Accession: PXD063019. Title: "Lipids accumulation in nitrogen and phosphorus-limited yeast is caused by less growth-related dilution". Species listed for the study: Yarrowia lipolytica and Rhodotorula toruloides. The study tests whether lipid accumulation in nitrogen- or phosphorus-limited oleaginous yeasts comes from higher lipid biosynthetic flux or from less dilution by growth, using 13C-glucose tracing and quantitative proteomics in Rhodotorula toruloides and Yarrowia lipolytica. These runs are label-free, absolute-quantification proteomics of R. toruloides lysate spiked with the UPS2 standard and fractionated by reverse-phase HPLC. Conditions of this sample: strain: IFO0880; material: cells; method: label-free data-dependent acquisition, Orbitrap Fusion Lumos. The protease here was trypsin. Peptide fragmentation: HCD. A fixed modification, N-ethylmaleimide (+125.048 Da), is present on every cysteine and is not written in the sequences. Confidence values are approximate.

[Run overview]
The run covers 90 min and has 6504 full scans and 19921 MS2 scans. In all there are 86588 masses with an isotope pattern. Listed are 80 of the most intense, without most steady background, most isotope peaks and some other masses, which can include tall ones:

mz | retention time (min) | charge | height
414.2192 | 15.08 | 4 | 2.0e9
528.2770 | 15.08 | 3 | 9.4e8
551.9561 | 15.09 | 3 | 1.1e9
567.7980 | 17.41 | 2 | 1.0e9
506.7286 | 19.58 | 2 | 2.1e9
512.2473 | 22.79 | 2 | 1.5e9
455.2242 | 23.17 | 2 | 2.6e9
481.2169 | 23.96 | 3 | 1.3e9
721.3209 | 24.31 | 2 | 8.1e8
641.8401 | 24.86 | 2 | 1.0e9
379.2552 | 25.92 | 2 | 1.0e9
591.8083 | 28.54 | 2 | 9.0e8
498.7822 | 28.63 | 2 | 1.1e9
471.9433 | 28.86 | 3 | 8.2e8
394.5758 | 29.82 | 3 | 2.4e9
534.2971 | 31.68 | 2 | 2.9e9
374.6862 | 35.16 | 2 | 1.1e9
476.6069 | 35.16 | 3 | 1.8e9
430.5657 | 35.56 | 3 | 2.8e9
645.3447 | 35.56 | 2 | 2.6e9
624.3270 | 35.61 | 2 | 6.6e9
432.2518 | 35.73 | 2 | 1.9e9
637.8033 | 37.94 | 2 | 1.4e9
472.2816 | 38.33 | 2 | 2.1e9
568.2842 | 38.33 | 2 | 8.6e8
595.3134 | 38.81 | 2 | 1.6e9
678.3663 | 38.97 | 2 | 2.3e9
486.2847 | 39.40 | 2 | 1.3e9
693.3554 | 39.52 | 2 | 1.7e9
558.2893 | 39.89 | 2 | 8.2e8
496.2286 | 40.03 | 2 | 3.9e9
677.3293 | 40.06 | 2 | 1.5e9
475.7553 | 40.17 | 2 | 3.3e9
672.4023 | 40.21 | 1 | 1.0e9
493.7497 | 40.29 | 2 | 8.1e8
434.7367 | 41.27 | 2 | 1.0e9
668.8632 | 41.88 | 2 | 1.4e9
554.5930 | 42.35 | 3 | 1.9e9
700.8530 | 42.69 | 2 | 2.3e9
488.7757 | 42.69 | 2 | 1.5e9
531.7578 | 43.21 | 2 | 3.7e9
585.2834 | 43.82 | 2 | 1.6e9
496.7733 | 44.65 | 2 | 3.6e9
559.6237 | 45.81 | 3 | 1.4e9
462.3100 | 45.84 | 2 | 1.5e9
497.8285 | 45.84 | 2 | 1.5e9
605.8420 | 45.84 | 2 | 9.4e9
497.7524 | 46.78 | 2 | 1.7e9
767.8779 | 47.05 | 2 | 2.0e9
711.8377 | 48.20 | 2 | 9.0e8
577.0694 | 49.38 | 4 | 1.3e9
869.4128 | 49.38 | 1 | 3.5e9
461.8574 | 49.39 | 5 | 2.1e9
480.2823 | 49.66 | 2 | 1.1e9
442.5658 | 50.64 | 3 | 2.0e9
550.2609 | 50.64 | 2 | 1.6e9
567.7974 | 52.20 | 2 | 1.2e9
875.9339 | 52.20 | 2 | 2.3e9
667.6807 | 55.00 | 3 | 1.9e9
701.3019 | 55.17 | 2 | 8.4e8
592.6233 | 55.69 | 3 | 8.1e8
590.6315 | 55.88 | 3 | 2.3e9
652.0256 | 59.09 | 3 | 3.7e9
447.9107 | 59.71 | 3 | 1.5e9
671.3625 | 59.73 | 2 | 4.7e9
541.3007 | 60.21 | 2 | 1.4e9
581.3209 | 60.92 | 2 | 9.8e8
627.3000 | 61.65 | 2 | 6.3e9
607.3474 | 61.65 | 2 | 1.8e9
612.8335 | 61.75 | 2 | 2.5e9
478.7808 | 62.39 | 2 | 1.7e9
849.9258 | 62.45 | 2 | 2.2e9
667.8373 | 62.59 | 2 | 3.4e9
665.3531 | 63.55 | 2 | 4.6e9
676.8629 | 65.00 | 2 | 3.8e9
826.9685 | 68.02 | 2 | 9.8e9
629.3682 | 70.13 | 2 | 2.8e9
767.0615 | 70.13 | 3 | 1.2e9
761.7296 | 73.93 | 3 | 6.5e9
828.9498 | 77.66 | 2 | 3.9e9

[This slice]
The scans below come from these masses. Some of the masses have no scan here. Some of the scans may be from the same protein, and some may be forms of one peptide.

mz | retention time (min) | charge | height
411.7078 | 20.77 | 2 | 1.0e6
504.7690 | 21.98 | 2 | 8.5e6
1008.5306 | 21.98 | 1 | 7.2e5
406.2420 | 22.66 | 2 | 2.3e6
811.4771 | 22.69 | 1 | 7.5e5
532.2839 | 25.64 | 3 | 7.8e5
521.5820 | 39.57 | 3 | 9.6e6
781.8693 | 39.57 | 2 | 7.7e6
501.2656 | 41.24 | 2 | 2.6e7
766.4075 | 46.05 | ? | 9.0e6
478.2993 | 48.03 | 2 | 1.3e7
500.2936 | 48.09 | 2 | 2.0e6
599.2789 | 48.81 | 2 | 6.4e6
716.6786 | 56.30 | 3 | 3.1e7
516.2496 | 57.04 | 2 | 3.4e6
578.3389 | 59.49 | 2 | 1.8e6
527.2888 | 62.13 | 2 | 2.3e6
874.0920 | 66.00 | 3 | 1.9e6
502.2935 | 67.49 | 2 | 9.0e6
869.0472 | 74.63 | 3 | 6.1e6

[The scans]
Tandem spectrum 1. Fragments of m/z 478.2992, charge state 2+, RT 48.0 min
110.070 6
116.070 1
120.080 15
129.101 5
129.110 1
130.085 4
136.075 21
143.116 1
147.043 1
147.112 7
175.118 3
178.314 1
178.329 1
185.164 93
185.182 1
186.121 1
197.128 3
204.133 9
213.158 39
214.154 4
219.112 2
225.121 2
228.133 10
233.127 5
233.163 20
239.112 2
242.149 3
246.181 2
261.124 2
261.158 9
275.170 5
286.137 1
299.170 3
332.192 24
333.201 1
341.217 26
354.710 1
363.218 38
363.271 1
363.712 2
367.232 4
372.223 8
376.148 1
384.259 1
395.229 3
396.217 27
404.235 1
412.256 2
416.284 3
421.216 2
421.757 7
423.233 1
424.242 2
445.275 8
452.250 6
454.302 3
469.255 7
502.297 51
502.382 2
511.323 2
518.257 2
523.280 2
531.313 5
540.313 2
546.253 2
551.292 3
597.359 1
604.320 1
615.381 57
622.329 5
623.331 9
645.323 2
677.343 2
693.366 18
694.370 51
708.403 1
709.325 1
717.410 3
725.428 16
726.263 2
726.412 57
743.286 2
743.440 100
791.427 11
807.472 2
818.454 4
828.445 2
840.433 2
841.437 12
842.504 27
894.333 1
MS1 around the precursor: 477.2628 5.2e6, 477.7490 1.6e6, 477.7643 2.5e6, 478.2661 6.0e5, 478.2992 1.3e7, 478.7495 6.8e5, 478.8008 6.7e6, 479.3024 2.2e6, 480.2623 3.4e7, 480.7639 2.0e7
Peaks accounted for: y1 +K = 147.112, y2 +G = 204.133, y3 +A = 275.170, y4 +G = 332.192, y5 +L = 445.275, y6 +G = 502.297, y7 +L = 615.381, y8 +Q = 743.440, y8++ = 372.223, y9 +V = 842.504, y9++ = 421.757, b2 +IV = 213.158, b3 +Q = 341.217, b4 +L = 454.302, b5 +G = 511.323, y1-H2O = 129.101, y1-NH3 = 130.085, y2-H2O = 186.121, y8-NH3 = 726.412, y8-NH3++ = 363.712, a2 = 185.164, QL-CO internal = 214.154, VQ internal = 228.133, QL internal = 242.149, QLG internal = 299.170, QLGL internal = 412.256
Ranking:
1) IVQLGLGAGK, secure
Protein: SDA1-domain containing protein (FGENESH: predicted gene_5.414, A0A0K3CDL8)
Probably co-isolated: LFAAQTFR (2+, m/z 477.26): y1 = 175.118, b2 = 261.158, y3 = 423.233, y4 = 551.292, y5 = 622.329, y6 = 693.366, y7 = 840.433

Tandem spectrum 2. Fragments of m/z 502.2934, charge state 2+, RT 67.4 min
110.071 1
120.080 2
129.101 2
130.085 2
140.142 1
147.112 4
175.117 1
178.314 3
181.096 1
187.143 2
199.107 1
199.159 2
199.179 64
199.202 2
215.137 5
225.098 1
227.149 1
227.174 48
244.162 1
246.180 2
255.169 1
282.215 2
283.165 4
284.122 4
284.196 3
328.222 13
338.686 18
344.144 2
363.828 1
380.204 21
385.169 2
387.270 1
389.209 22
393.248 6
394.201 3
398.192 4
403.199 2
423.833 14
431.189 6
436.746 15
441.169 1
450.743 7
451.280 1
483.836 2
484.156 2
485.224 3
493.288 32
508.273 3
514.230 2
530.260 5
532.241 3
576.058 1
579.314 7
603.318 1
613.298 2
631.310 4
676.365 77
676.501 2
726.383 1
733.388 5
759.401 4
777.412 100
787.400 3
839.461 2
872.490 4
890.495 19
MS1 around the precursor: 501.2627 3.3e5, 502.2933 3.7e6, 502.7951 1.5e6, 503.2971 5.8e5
Peaks accounted for: y1 +K = 147.112, y2 +V = 246.180, y3 +F = 393.248, y4 +D = 508.273, y5 +A = 579.314, y6 +P = 676.365, y6++ = 338.686, y7 +T = 777.412, y7++ = 389.209, y8 +L = 890.495, b2 +IL = 227.174, b3 +T = 328.222, y1-H2O = 129.101, y1-NH3 = 130.085, y7-H2O = 759.401, y7-H2O++ = 380.204, y8-H2O = 872.490, y8-H2O++ = 436.746, b8-H2O = 839.461, a2 = 199.179, precursor-H2O++ = 493.288, TP-H2O internal = 181.096, LT-CO internal = 187.143, TP internal = 199.107, LT internal = 215.137, PAD internal = 284.122, TPAD internal = 385.169, PADF internal = 431.189, PADFV internal = 530.260, imm F = 120.080
Ranking:
1) ILTPADFVK, secure
Protein: SDA1-domain containing protein (FGENESH: predicted gene_5.414, A0A0K3CDL8)

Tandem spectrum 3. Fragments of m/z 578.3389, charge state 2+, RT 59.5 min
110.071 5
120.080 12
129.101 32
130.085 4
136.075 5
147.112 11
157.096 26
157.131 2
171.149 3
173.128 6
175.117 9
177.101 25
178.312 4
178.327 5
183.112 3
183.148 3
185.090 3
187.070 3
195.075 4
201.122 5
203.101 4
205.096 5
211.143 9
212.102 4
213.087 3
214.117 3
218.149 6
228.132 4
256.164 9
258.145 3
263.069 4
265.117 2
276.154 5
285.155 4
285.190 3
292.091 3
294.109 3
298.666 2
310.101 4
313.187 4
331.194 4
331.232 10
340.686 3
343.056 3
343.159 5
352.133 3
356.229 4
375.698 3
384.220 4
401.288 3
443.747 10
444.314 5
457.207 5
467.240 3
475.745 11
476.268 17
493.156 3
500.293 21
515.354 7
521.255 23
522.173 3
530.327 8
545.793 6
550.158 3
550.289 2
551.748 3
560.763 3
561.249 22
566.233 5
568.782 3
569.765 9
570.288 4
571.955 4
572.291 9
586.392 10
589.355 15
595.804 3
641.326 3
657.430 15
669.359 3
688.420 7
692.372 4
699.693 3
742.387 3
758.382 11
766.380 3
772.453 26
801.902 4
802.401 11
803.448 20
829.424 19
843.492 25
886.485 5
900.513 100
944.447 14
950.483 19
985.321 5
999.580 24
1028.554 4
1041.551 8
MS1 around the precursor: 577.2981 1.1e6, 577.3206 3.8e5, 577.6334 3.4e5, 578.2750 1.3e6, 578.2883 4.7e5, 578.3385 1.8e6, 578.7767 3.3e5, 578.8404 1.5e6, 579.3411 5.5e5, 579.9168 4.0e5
Peaks accounted for: y1 +K = 147.112, y2 +A = 218.149, y3 +L = 331.232, y4 +I = 444.314, y5 +A = 515.354, y6 +A = 586.392, y7 +A = 657.430, y8 +D = 772.453, y9 +A = 843.492, y10 +G = 900.513, y11 +V = 999.580, y11++ = 500.293, b2 +GV = 157.096, b3 +V = 256.164, b4 +G = 313.187, b5 +A = 384.220, b7 +DA = 570.288, b8 +A = 641.326, y1-NH3 = 130.085, y2-NH3 = 201.122, y6-NH3++ = 285.190, a2 = 129.101, a5 = 356.229, AD internal = 187.070, AAA internal = 214.117, VGA internal = 228.132, VGAD internal = 343.159
Ranking:
1) GVVGADAAAILAK, secure
Protein: 60S ribosomal protein l24 (Rt10032_c12g4751, A0A511KMJ6)

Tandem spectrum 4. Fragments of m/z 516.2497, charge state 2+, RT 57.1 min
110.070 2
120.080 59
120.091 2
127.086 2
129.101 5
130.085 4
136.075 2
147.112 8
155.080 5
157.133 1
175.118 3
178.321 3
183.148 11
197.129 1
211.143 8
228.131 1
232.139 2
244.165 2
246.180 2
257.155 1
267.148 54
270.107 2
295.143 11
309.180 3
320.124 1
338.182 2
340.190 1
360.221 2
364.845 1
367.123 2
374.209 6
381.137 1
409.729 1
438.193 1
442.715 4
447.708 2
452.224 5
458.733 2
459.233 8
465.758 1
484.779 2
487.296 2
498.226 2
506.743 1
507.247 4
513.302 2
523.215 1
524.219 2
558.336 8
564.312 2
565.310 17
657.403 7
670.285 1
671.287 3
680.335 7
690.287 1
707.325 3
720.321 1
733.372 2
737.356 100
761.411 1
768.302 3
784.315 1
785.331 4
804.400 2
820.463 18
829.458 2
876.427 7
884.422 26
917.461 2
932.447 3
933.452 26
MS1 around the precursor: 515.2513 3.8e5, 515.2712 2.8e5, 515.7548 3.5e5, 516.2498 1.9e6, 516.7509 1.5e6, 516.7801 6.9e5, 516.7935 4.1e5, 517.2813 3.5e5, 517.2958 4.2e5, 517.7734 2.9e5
Peaks accounted for: y1 +R = 175.118, y2 +Y = 338.182, y3 +N = 452.224, y4 +L = 565.310, y5 +D = 680.335, y6 +G = 737.356, y7 +F = 884.422, y7++ = 442.715, b2 +FF = 295.143, y6-NH3 = 720.321, a2 = 267.148, precursor-H2O++ = 507.247, FGD internal = 320.124, imm F = 120.080, imm Y = 136.075
Ranking:
1) FFGDLNYR, secure
Protein: RHTO0S15e03180g1_1 (RHTO0S_15e03180g, A0A061BD37)

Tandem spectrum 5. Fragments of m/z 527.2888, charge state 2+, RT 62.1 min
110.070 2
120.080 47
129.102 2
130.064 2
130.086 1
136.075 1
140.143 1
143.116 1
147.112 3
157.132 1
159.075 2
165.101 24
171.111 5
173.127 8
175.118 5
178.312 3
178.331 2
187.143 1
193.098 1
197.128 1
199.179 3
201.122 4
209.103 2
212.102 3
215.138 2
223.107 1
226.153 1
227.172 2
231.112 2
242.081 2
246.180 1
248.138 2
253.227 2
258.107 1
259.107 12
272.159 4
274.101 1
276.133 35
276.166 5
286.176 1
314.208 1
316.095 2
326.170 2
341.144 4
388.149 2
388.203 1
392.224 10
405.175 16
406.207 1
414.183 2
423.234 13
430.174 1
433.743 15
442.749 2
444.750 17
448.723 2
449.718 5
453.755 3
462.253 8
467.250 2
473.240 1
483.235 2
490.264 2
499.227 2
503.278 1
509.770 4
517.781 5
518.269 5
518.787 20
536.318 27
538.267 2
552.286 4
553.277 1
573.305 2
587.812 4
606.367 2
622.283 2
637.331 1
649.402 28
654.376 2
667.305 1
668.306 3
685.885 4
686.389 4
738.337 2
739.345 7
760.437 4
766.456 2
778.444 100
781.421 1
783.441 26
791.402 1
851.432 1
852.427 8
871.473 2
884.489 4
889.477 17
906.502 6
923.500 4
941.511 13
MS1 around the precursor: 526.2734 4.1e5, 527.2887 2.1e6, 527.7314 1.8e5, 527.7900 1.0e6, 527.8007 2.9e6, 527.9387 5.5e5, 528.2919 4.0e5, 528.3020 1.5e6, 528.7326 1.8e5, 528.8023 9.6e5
Peaks accounted for: y1 +R = 175.118, y2 +T = 276.166, y3 +F = 423.234, y4 +L = 536.318, y5 +I = 649.402, y6 +E = 778.444, y7 +Q = 906.502, y7++ = 453.755, b2 +FQ = 276.133, b3 +E = 405.175, y3-NH3 = 406.207, y6-H2O = 760.437, y7-NH3 = 889.477, y7-H2O++ = 444.750, b2-NH3 = 259.107, b3-NH3 = 388.149, a2 = 248.138, QE internal = 258.107, imm F = 120.080
Ranking:
1) FQEILFTR, secure
Protein: BY PROTMAP: gi|472586460|gb|EMS23988.1| ubiquitin-conjugating enzyme E2 Q [Rhodosporidium toruloides NP11] gi|647397451|emb|CDR40455.1| RHTO0S05e03730g1_1 [Rhodosporidium toruloides] (FGENESH: predicted gene_6.390, A0A0K3CGA7)
Probably co-isolated: IGTPLCVVK (2+, m/z 527.80): y1 = 147.112, b2 = 171.111, y2 = 246.180, b3 = 272.159, y4 = 573.305, y5 = 686.389, y6 = 783.441, y7 = 884.489, y8 = 941.511

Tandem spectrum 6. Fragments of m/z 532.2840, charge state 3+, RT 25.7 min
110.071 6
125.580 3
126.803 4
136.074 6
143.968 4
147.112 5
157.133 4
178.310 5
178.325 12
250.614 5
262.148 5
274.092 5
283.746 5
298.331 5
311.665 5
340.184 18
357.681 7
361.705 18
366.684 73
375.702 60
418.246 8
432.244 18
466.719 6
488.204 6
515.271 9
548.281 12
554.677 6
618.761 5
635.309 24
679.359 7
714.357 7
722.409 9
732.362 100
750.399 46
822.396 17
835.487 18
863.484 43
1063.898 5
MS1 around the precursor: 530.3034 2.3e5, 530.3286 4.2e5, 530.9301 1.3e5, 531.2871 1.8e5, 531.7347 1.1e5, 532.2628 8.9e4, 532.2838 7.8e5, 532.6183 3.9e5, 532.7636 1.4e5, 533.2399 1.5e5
Peaks accounted for: y6 = 548.281, y7 +S = 635.309, y8 +P = 732.362, y8++ = 366.684, b7 = 679.359, b7++ = 340.184, b8 +A = 750.399, b8++ = 375.702, b9 +L = 863.484, b9++ = 432.244, y8-H2O = 714.357, y8-H2O++ = 357.681, a8 = 722.409, a9 = 835.487, imm H = 110.071
Ranking:
1) ARHSLGGALPSASGSAR, probable
Protein: Man1-Src1p-C-terminal domain-domain containing protein (FGENESH: predicted gene_7.45, A0A0K3CDL7)

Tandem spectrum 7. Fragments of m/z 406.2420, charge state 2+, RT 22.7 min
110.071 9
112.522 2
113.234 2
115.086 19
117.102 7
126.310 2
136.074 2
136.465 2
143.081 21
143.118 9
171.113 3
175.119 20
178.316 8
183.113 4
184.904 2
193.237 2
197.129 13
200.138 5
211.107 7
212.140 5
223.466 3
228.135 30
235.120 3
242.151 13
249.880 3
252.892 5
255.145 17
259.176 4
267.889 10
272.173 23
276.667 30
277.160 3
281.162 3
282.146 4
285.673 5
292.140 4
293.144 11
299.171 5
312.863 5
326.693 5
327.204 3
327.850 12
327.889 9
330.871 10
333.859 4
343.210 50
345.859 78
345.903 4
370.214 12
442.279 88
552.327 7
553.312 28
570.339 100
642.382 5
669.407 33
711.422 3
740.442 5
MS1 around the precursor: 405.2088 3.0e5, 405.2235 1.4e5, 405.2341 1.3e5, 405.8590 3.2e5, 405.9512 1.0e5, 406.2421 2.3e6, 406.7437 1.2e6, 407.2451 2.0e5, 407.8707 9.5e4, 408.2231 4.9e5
Peaks accounted for: y1 +R = 175.119, y2 +P = 272.173, y3 +A = 343.210, y4 +V = 442.279, y5 +Q = 570.339, y5++ = 285.673, y6 +V = 669.407, y7 +A = 740.442, b2 +AA = 143.081, b3 +V = 242.151, b4 +Q = 370.214, y2-NH3 = 255.145, y5-NH3 = 553.312, y5-NH3++ = 277.160, y6-NH3++ = 326.693, a2 = 115.086, AV-CO internal = 143.118, AV internal = 171.113, VQ-CO internal = 200.138, VQ internal = 228.135, AVQ internal = 299.171, VQV internal = 327.204
Ranking:
1) AAVQVAPR, secure
Protein: SDA1-domain containing protein (FGENESH: predicted gene_5.414, A0A0K3CDL8)

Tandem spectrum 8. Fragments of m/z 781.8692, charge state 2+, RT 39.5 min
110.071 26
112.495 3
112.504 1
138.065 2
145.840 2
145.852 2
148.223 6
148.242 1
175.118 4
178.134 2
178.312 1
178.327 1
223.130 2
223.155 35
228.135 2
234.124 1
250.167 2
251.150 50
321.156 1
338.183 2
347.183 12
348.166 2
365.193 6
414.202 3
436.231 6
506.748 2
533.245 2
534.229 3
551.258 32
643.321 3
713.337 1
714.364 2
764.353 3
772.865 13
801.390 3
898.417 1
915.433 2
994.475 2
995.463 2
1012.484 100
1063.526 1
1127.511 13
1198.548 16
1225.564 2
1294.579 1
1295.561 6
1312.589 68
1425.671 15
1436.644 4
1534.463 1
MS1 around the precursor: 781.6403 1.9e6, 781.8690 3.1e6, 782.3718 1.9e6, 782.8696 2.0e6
Peaks accounted for: y1 +R = 175.118, y2 +Y = 338.183, y5 +SAF = 643.321, y6 +A = 714.364, y7 +S = 801.390, y8 +N = 915.433, y9 +P = 1012.484, y9++ = 506.748, y10 +D = 1127.511, y11 +A = 1198.548, y12 +N = 1312.589, y13 +L = 1425.671, y13++ = 713.337, b2 +HL = 251.150, b3 +N = 365.193, b4 +A = 436.231, b5 +D = 551.258, b12 = 1225.564, y2-NH3 = 321.156, y9-H2O = 994.475, y9-NH3 = 995.463, y12-H2O = 1294.579, y12-NH3 = 1295.561, b3-H2O = 347.183, b3-NH3 = 348.166, b5-H2O = 533.245, b5-NH3 = 534.229, a2 = 223.155, precursor-H2O++ = 772.865, LN internal = 228.135, LNAD internal = 414.202, imm H = 110.071
Ranking:
1) HLNADPNSASAFYR, secure
Protein: RHTO0S07e03070g1_1 (FGENESH: predicted gene_7.72, A0A061B724)

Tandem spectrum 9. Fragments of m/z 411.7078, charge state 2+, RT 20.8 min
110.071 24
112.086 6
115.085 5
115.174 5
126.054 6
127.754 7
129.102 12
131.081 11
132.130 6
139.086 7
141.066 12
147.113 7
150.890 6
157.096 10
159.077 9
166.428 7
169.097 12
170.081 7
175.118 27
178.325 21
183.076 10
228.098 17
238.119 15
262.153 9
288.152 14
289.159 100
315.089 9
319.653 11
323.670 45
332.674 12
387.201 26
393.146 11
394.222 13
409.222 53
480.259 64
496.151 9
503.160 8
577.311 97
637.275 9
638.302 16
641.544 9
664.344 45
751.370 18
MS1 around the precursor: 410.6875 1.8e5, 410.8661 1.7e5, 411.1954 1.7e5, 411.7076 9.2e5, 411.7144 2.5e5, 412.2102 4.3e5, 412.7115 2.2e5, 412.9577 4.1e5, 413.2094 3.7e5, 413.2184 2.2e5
Peaks accounted for: y1 +R = 175.118, y2 +S = 262.153, y3 +F = 409.222, y4 +A = 480.259, y5 +P = 577.311, y5++ = 289.159, y6 +S = 664.344, y6++ = 332.674, y7 +S = 751.370, b2 +AS = 159.077, y6-H2O++ = 323.670, b2-H2O = 141.066, b3-H2O = 228.098, a2 = 131.081, PA internal = 169.097, imm R-NH3 = 112.086
Ranking:
1) ASSPAFSR, secure
Protein: RHTO0S14e05072g1_1 (RHTO0S_14e05072g, A0A061BDT3)

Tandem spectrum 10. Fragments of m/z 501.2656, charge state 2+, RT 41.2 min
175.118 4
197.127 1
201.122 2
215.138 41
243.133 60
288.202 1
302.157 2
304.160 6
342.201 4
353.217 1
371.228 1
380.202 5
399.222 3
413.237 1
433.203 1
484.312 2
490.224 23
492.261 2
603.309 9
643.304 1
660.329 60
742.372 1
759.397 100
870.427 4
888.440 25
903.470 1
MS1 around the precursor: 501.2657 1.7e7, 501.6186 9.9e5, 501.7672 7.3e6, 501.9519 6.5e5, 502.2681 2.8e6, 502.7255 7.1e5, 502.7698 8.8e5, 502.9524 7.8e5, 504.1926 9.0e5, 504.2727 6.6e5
Peaks accounted for: y1 +R = 175.118, y2 +E = 304.160, y3 +E = 433.203, y4 +G = 490.224, y5 +L = 603.309, y5++ = 302.157, y6 +G = 660.329, y7 +V = 759.397, y7++ = 380.202, y8 +E = 888.440, b2 +IE = 243.133, b3 +V = 342.201, b4 +G = 399.222, y6-NH3 = 643.304, y7-NH3 = 742.372, y8-H2O = 870.427, a2 = 215.138, a4 = 371.228, precursor-H2O++ = 492.261
Ranking:
1) IEVGLGEER, secure
Protein: Man1-Src1p-C-terminal domain-domain containing protein (FGENESH: predicted gene_7.45, A0A0K3CDL7)

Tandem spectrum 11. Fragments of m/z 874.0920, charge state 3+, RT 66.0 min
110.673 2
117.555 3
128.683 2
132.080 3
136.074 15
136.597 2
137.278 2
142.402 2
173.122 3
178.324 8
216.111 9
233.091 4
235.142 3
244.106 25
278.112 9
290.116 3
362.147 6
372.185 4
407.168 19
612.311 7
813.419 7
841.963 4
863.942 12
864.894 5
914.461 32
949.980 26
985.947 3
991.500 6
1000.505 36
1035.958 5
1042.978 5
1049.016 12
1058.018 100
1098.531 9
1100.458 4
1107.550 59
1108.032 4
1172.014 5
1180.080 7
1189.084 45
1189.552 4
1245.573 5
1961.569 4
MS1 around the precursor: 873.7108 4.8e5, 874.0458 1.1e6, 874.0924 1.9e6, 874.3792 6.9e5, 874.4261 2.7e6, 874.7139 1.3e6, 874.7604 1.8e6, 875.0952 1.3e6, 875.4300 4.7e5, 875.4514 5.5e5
Peaks accounted for: y10++ = 612.311, y14++ = 813.419, y15++ +T = 863.942, y16++ +T = 914.461, y17++ +A = 949.980, y18++ +T = 1000.505, y19++ +D = 1058.018, y20++ +V = 1107.550, y21++ +Y = 1189.084, b2 +GW = 244.106, b3 +Y = 407.168, y18-H2O++ = 991.500, y19-H2O++ = 1049.016, y21-H2O++ = 1180.080, a2 = 216.111, imm Y = 136.074
Ranking:
1) GWYVDTATTSTLTPYYSPSTRPR, probable
Protein: RHTO0S32e00584g1_1 (RHTO0S_32e00584g, A0A061BIC0)

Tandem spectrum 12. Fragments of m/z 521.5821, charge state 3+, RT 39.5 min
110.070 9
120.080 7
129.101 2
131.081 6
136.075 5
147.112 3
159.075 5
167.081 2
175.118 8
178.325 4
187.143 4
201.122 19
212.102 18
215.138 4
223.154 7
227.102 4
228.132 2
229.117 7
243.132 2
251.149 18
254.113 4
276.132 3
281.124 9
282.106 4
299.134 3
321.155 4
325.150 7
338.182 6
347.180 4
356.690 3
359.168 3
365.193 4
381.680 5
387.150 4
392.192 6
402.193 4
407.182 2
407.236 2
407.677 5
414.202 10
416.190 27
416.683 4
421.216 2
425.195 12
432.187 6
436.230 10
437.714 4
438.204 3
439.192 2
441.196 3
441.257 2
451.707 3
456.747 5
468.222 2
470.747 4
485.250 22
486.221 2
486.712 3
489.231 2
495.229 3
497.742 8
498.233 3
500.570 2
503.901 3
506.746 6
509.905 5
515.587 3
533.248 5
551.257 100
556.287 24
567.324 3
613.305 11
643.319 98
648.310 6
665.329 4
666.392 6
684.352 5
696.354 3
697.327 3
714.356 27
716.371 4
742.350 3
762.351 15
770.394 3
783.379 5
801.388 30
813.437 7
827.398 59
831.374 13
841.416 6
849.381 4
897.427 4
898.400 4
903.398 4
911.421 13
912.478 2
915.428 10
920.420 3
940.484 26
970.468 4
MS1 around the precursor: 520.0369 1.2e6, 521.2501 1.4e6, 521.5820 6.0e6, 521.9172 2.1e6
The same neutral mass as scan 8, in a different charge state and at about the same time. Shared peaks include scan 8's b5, y1, y2, y5, y6, y7, y8 and y9++.
Peaks accounted for: y1 +R = 175.118, y2 +Y = 338.182, y3 +F = 485.250, y3++ = 243.132, y4 +A = 556.287, y5 +S = 643.319, y6 +A = 714.356, y7 +S = 801.388, y8 +N = 915.428, y9++ +P = 506.746, y12+++ +NAD = 438.204, b2 +HL = 251.149, b3 +N = 365.193, b4 +A = 436.230, b5 +D = 551.257, b5++ = 276.132, b6 +P = 648.310, b7 +N = 762.351, b7++ = 381.680, b8 +S = 849.381, b8++ = 425.195, b9 +A = 920.420, y2-NH3 = 321.155, y3-NH3 = 468.222, y6-NH3 = 697.327, y7-H2O = 783.379, y7-H2O++ = 392.192, y8-H2O = 897.427, y8-NH3 = 898.400, y9-H2O++ = 497.742, y9-NH3++ = 498.233, b3-H2O = 347.180, b5-H2O = 533.248, b8-H2O = 831.374, b8-H2O++ = 416.190, b8-NH3++ = 416.683, b9-NH3 = 903.398, b9-H2O++ = 451.707, b10-H2O++ = 495.229, a2 = 223.154, SA-CO internal = 131.081, SA internal = 159.075, PN internal = 212.102, LN internal = 228.132, PNS-H2O internal = 281.124, PNS internal = 299.134, imm H = 110.070, imm F = 120.080, imm Y = 136.075
Ranking:
1) HLNADPNSASAFYR, secure
Protein: RHTO0S07e03070g1_1 (FGENESH: predicted gene_7.72, A0A061B724)

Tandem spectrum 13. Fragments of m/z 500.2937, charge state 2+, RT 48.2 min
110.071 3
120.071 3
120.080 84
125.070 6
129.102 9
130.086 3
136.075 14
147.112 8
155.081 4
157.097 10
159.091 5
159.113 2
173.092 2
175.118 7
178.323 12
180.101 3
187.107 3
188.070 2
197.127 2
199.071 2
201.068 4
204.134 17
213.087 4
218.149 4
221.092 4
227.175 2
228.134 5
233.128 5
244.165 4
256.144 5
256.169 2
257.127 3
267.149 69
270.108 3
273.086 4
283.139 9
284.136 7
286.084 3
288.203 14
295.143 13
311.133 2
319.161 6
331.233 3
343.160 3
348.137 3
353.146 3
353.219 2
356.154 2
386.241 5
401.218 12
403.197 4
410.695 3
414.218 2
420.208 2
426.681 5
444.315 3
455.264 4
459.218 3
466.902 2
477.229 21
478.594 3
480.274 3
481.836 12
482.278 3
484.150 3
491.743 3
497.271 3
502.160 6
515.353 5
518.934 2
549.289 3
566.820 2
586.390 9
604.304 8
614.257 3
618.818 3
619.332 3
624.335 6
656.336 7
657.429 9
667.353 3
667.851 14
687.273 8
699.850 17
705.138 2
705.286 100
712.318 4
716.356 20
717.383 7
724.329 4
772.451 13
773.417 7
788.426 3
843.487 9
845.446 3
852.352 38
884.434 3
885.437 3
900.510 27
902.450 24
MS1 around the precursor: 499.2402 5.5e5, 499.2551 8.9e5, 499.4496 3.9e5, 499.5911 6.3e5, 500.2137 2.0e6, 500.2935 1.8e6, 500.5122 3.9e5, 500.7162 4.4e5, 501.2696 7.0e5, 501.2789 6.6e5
Compared with scan 3, this peptide measures about 156.09 Da lighter. Shared peaks include that scan's y3, y4, y5, y6, y7, y8, y9 and y10. Shifted by that mass: scan 3's b4 to 157.097 (b2 here), b5 to 228.134 (b3 here).
Peaks accounted for: y1 +K = 147.112, y2 +A = 218.149, y3 +L = 331.233, y4 +I = 444.315, y5 +A = 515.353, y6 +A = 586.390, y7 +A = 657.429, y8 +D = 772.451, y9 +A = 843.487, y10 +G = 900.510, b2 +VG = 157.097, b3 +A = 228.134, b4 +D = 343.160, y1-NH3 = 130.086, a2 = 129.102
Ranking:
1) VGADAAAILAK, probable
Protein: 60S ribosomal protein l24 (Rt10032_c12g4751, A0A511KMJ6)

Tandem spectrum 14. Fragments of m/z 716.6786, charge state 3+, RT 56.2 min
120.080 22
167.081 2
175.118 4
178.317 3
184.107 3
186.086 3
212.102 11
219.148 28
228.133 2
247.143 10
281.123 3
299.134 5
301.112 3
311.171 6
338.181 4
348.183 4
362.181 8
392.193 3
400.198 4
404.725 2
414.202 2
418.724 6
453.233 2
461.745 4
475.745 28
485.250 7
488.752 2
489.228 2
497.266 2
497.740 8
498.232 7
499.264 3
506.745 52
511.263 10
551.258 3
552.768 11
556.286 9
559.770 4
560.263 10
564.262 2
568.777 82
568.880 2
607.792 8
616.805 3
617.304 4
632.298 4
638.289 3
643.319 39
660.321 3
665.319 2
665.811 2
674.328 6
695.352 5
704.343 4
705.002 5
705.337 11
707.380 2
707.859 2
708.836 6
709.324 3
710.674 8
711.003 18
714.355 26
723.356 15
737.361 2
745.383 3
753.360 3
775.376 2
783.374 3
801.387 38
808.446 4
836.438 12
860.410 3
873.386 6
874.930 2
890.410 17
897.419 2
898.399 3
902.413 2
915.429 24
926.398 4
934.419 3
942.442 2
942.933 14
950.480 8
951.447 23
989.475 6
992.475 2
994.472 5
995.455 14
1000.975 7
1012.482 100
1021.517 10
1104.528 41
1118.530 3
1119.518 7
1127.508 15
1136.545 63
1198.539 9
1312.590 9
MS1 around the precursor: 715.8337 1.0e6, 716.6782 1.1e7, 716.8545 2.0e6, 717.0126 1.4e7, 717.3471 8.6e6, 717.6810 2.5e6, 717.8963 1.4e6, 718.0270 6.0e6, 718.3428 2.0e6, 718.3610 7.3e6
Against scan 12, the neutral mass is about 585.29 Da heavier. The peaks in common include that scan's y2, y3, y4, y5, y6, y7, y8 and y9++. Moved by the same mass, divided by the ion's charge: scan 12's b2 to 836.438 (b7 here), b3 to 950.480 (b8 here), b4 to 1021.517 (b9 here), b5 to 1136.545 (b10 here), b5++ to 568.777 (b10++ here).
Peaks accounted for: y1 +R = 175.118, y2 +Y = 338.181, y3 +F = 485.250, y4 +A = 556.286, y5 +S = 643.319, y6 +A = 714.355, y7 +S = 801.387, y8 +N = 915.429, y9 +P = 1012.482, y9++ = 506.745, y10 +D = 1127.508, y10++ = 564.262, y11 +A = 1198.539, y12 +N = 1312.590, y17++ = 951.447, y18++ +V = 1000.975, b2 +FV = 247.143, b3 +H[+15.9949] = 400.198, b4 +V = 499.264, b6 +SH = 723.356, b6++ = 362.181, b7 +L = 836.438, b7++ = 418.724, b8 +N = 950.480, b8++ = 475.745, b9 +A = 1021.517, b9++ = 511.263, b10 +D = 1136.545, b10++ = 568.777, b11++ +P = 617.304, b12++ +N = 674.328, b14++ +SA = 753.360, y7-H2O = 783.374, y7-H2O++ = 392.193, y8-H2O = 897.419, y8-NH3 = 898.399, y9-H2O = 994.472, y9-NH3 = 995.455, y9-H2O++ = 497.740, y9-NH3++ = 498.232, y17-H2O++ = 942.442, y17-NH3++ = 942.933, y18-NH3++ = 992.475, b6-H2O = 705.337, b10-H2O = 1118.530, b10-NH3 = 1119.518, b10-H2O++ = 559.770, b10-NH3++ = 560.263, b12-H2O++ = 665.319, b12-NH3++ = 665.811, b13-H2O++ = 708.836, b13-NH3++ = 709.324, a2 = 219.148, a7 = 808.446, precursor-H2O+++ = 710.674, precursor-NH3+++ = 711.003, PN-CO internal = 184.107, NA internal = 186.086, PN internal = 212.102, LN internal = 228.133, PNS-H2O internal = 281.123, PNS internal = 299.134, NAD internal = 301.112, imm F = 120.080
Ranking:
1) FVH[+15.9949]VSHLNADPNSASAFYR, probable
Protein: RHTO0S07e03070g1_1 (FGENESH: predicted gene_7.72, A0A061B724)

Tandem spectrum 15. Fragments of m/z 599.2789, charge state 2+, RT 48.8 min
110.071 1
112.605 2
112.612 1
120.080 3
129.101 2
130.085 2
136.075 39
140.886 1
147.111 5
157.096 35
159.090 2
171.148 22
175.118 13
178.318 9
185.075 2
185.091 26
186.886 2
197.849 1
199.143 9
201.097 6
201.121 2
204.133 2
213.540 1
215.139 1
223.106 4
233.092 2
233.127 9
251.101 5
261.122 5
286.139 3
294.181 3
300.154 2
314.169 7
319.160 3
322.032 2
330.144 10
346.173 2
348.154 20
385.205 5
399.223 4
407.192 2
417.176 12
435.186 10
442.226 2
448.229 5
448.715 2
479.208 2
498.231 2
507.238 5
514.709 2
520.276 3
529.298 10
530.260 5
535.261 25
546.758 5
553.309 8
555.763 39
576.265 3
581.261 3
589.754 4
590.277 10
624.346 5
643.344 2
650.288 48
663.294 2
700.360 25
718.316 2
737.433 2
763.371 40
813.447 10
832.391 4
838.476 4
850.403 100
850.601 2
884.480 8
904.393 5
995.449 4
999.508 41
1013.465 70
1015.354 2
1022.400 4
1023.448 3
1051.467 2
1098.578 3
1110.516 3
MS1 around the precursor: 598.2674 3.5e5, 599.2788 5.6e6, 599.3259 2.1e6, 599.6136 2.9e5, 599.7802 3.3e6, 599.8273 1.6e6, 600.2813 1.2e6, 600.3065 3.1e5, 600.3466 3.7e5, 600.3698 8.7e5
Peaks accounted for: y1 +R = 175.118, y3 +SW = 448.229, y4 +S = 535.261, y5 +D = 650.288, y6 +I = 763.371, y7 +S = 850.403, y8 +Y = 1013.465, y8++ = 507.238, y9 +P = 1110.516, y9++ = 555.763, b2 +SP = 185.091, b3 +Y = 348.154, b4 +S = 435.186, b6 +ID = 663.294, b9 +SSW = 1023.448, y7-H2O = 832.391, y8-H2O = 995.449, y8-H2O++ = 498.231, y9-H2O++ = 546.758, b3-H2O = 330.144, b4-H2O = 417.176, b5-H2O = 530.260, a2 = 157.096, a4 = 407.192, precursor-H2O++ = 590.277, SI internal = 201.121, YS-CO internal = 223.106, YS-H2O internal = 233.092, PY-CO internal = 233.127, YS internal = 251.101, PY internal = 261.122, PYSID internal = 576.265, imm Y = 136.075, imm W = 159.090
Ranking:
1) SPYSIDSSWR, secure
Protein: RHTO0S15e03180g1_1 (RHTO0S_15e03180g, A0A061BD37)

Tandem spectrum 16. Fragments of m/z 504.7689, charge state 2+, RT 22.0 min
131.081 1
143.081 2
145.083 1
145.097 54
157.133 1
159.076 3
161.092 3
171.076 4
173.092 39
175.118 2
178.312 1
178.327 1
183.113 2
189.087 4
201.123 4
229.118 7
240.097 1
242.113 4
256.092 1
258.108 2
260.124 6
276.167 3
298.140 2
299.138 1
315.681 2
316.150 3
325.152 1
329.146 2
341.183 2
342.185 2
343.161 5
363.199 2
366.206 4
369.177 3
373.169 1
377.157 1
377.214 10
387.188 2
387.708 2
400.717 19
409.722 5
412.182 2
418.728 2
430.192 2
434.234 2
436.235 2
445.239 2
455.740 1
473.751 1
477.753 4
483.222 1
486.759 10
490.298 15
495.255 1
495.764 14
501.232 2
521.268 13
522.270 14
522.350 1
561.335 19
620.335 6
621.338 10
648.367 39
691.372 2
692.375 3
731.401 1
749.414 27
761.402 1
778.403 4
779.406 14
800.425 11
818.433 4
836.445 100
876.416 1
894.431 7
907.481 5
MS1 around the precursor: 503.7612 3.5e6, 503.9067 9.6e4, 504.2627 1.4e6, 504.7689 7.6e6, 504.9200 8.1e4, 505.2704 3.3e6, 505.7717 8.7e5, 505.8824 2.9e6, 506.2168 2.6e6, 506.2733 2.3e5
Peaks accounted for: y1 +R = 175.118, y2 +T = 276.167, y3 +T = 377.214, y4 +L = 490.298, y5 +A = 561.335, y6 +S = 648.367, y7 +T = 749.414, y8 +S = 836.445, y8++ = 418.728, y9 +A = 907.481, b2 +TA = 173.092, b3 +S = 260.124, y6-H2O++ = 315.681, y7-H2O = 731.401, y7-H2O++ = 366.206, y8-H2O = 818.433, y8-H2O++ = 409.722, y9-H2O++ = 445.239, b3-H2O = 242.113, b4-H2O = 343.161, b5-H2O = 430.192, b6-H2O = 501.232, a2 = 145.097, precursor-H2O++ = 495.764, AS-CO internal = 131.081, AS internal = 159.076, ST-CO internal = 161.092, ST-H2O internal = 171.076, ST internal = 189.087
Ranking:
1) TASTSALTTR, secure
Protein: Retrograde transporter (AAT19DRAFT_15239, A0A2T0A6M7)
Probably co-isolated: LDSAVSASTR (2+, m/z 503.76): b2 = 229.118, b3 = 316.150, y3 = 363.199, b4 = 387.188, y4 = 434.234, y5 = 521.268, y6 = 620.335, y7 = 691.372, y8 = 778.403

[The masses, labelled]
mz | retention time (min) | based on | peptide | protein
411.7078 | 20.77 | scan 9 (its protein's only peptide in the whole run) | ASSPAFSR | RHTO0S14e05072g1_1 (A0A061BDT3) (rests on one peptide)
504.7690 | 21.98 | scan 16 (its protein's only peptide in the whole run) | TASTSALTTR | Retrograde transporter (A0A2T0A6M7) (rests on one peptide)
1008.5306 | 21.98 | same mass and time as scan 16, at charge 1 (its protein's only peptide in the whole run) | TASTSALTTR | Retrograde transporter (A0A2T0A6M7) (rests on one peptide)
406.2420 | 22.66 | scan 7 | AAVQVAPR | SDA1-domain containing protein (A0A0K3CDL8)
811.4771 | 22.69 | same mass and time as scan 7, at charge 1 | AAVQVAPR | SDA1-domain containing protein (A0A0K3CDL8)
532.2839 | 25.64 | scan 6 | ARHSLGGALPSASGSAR | Man1-Src1p-C-terminal domain-domain containing protein (A0A0K3CDL7)
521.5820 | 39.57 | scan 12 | HLNADPNSASAFYR | RHTO0S07e03070g1_1 (A0A061B724)
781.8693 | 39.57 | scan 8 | HLNADPNSASAFYR | RHTO0S07e03070g1_1 (A0A061B724)
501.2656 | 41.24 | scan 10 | IEVGLGEER | Man1-Src1p-C-terminal domain-domain containing protein (A0A0K3CDL7)
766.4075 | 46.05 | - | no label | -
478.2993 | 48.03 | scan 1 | IVQLGLGAGK | SDA1-domain containing protein (A0A0K3CDL8)
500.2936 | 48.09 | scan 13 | VGADAAAILAK | 60S ribosomal protein l24 (A0A511KMJ6)
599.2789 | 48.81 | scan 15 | SPYSIDSSWR | RHTO0S15e03180g1_1 (A0A061BD37)
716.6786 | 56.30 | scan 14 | FVH[+15.9949]VSHLNADPNSASAFYR | RHTO0S07e03070g1_1 (A0A061B724)
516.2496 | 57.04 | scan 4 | FFGDLNYR | RHTO0S15e03180g1_1 (A0A061BD37)
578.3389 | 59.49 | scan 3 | GVVGADAAAILAK | 60S ribosomal protein l24 (A0A511KMJ6)
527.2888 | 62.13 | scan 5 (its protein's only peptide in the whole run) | FQEILFTR | BY PROTMAP: gi|472586460|gb|EMS23988.1| ubiquitin-conjugating enzyme E2 Q [Rhodosporidium toruloides NP11] gi|647397451|emb|CDR40455.1| RHTO0S05e03730g1_1 [Rhodosporidium toruloides] (A0A0K3CGA7) (rests on one peptide)
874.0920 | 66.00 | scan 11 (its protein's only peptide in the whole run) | GWYVDTATTSTLTPYYSPSTRPR | RHTO0S32e00584g1_1 (A0A061BIC0) (rests on one peptide)
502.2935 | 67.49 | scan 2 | ILTPADFVK | SDA1-domain containing protein (A0A0K3CDL8)
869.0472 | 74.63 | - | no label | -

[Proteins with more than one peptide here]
- Scans 1, 2 and 7: 3 peptides of SDA1-domain containing protein (FGENESH: predicted gene_5.414, A0A0K3CDL8). These scans cover residues 2-9, 80-89 and 797-805 of its 949 residues.
- Scans 3 and 13: 2 peptides of 60S ribosomal protein l24 (Rt10032_c12g4751, A0A511KMJ6). These scans cover residues 81-93 of its 151 residues.
- Scans 4 and 15: 2 peptides of RHTO0S15e03180g1_1 (RHTO0S_15e03180g, A0A061BD37). These scans cover residues 218-225 and 359-368 of its 418 residues.
- Scans 6 and 10: 2 peptides of Man1-Src1p-C-terminal domain-domain containing protein (FGENESH: predicted gene_7.45, A0A0K3CDL7). These scans cover residues 364-380 and 840-848 of its 875 residues.
- Scans 8, 12 and 14: 2 peptides of RHTO0S07e03070g1_1 (FGENESH: predicted gene_7.72, A0A061B724). These scans cover residues 164-182 of its 379 residues.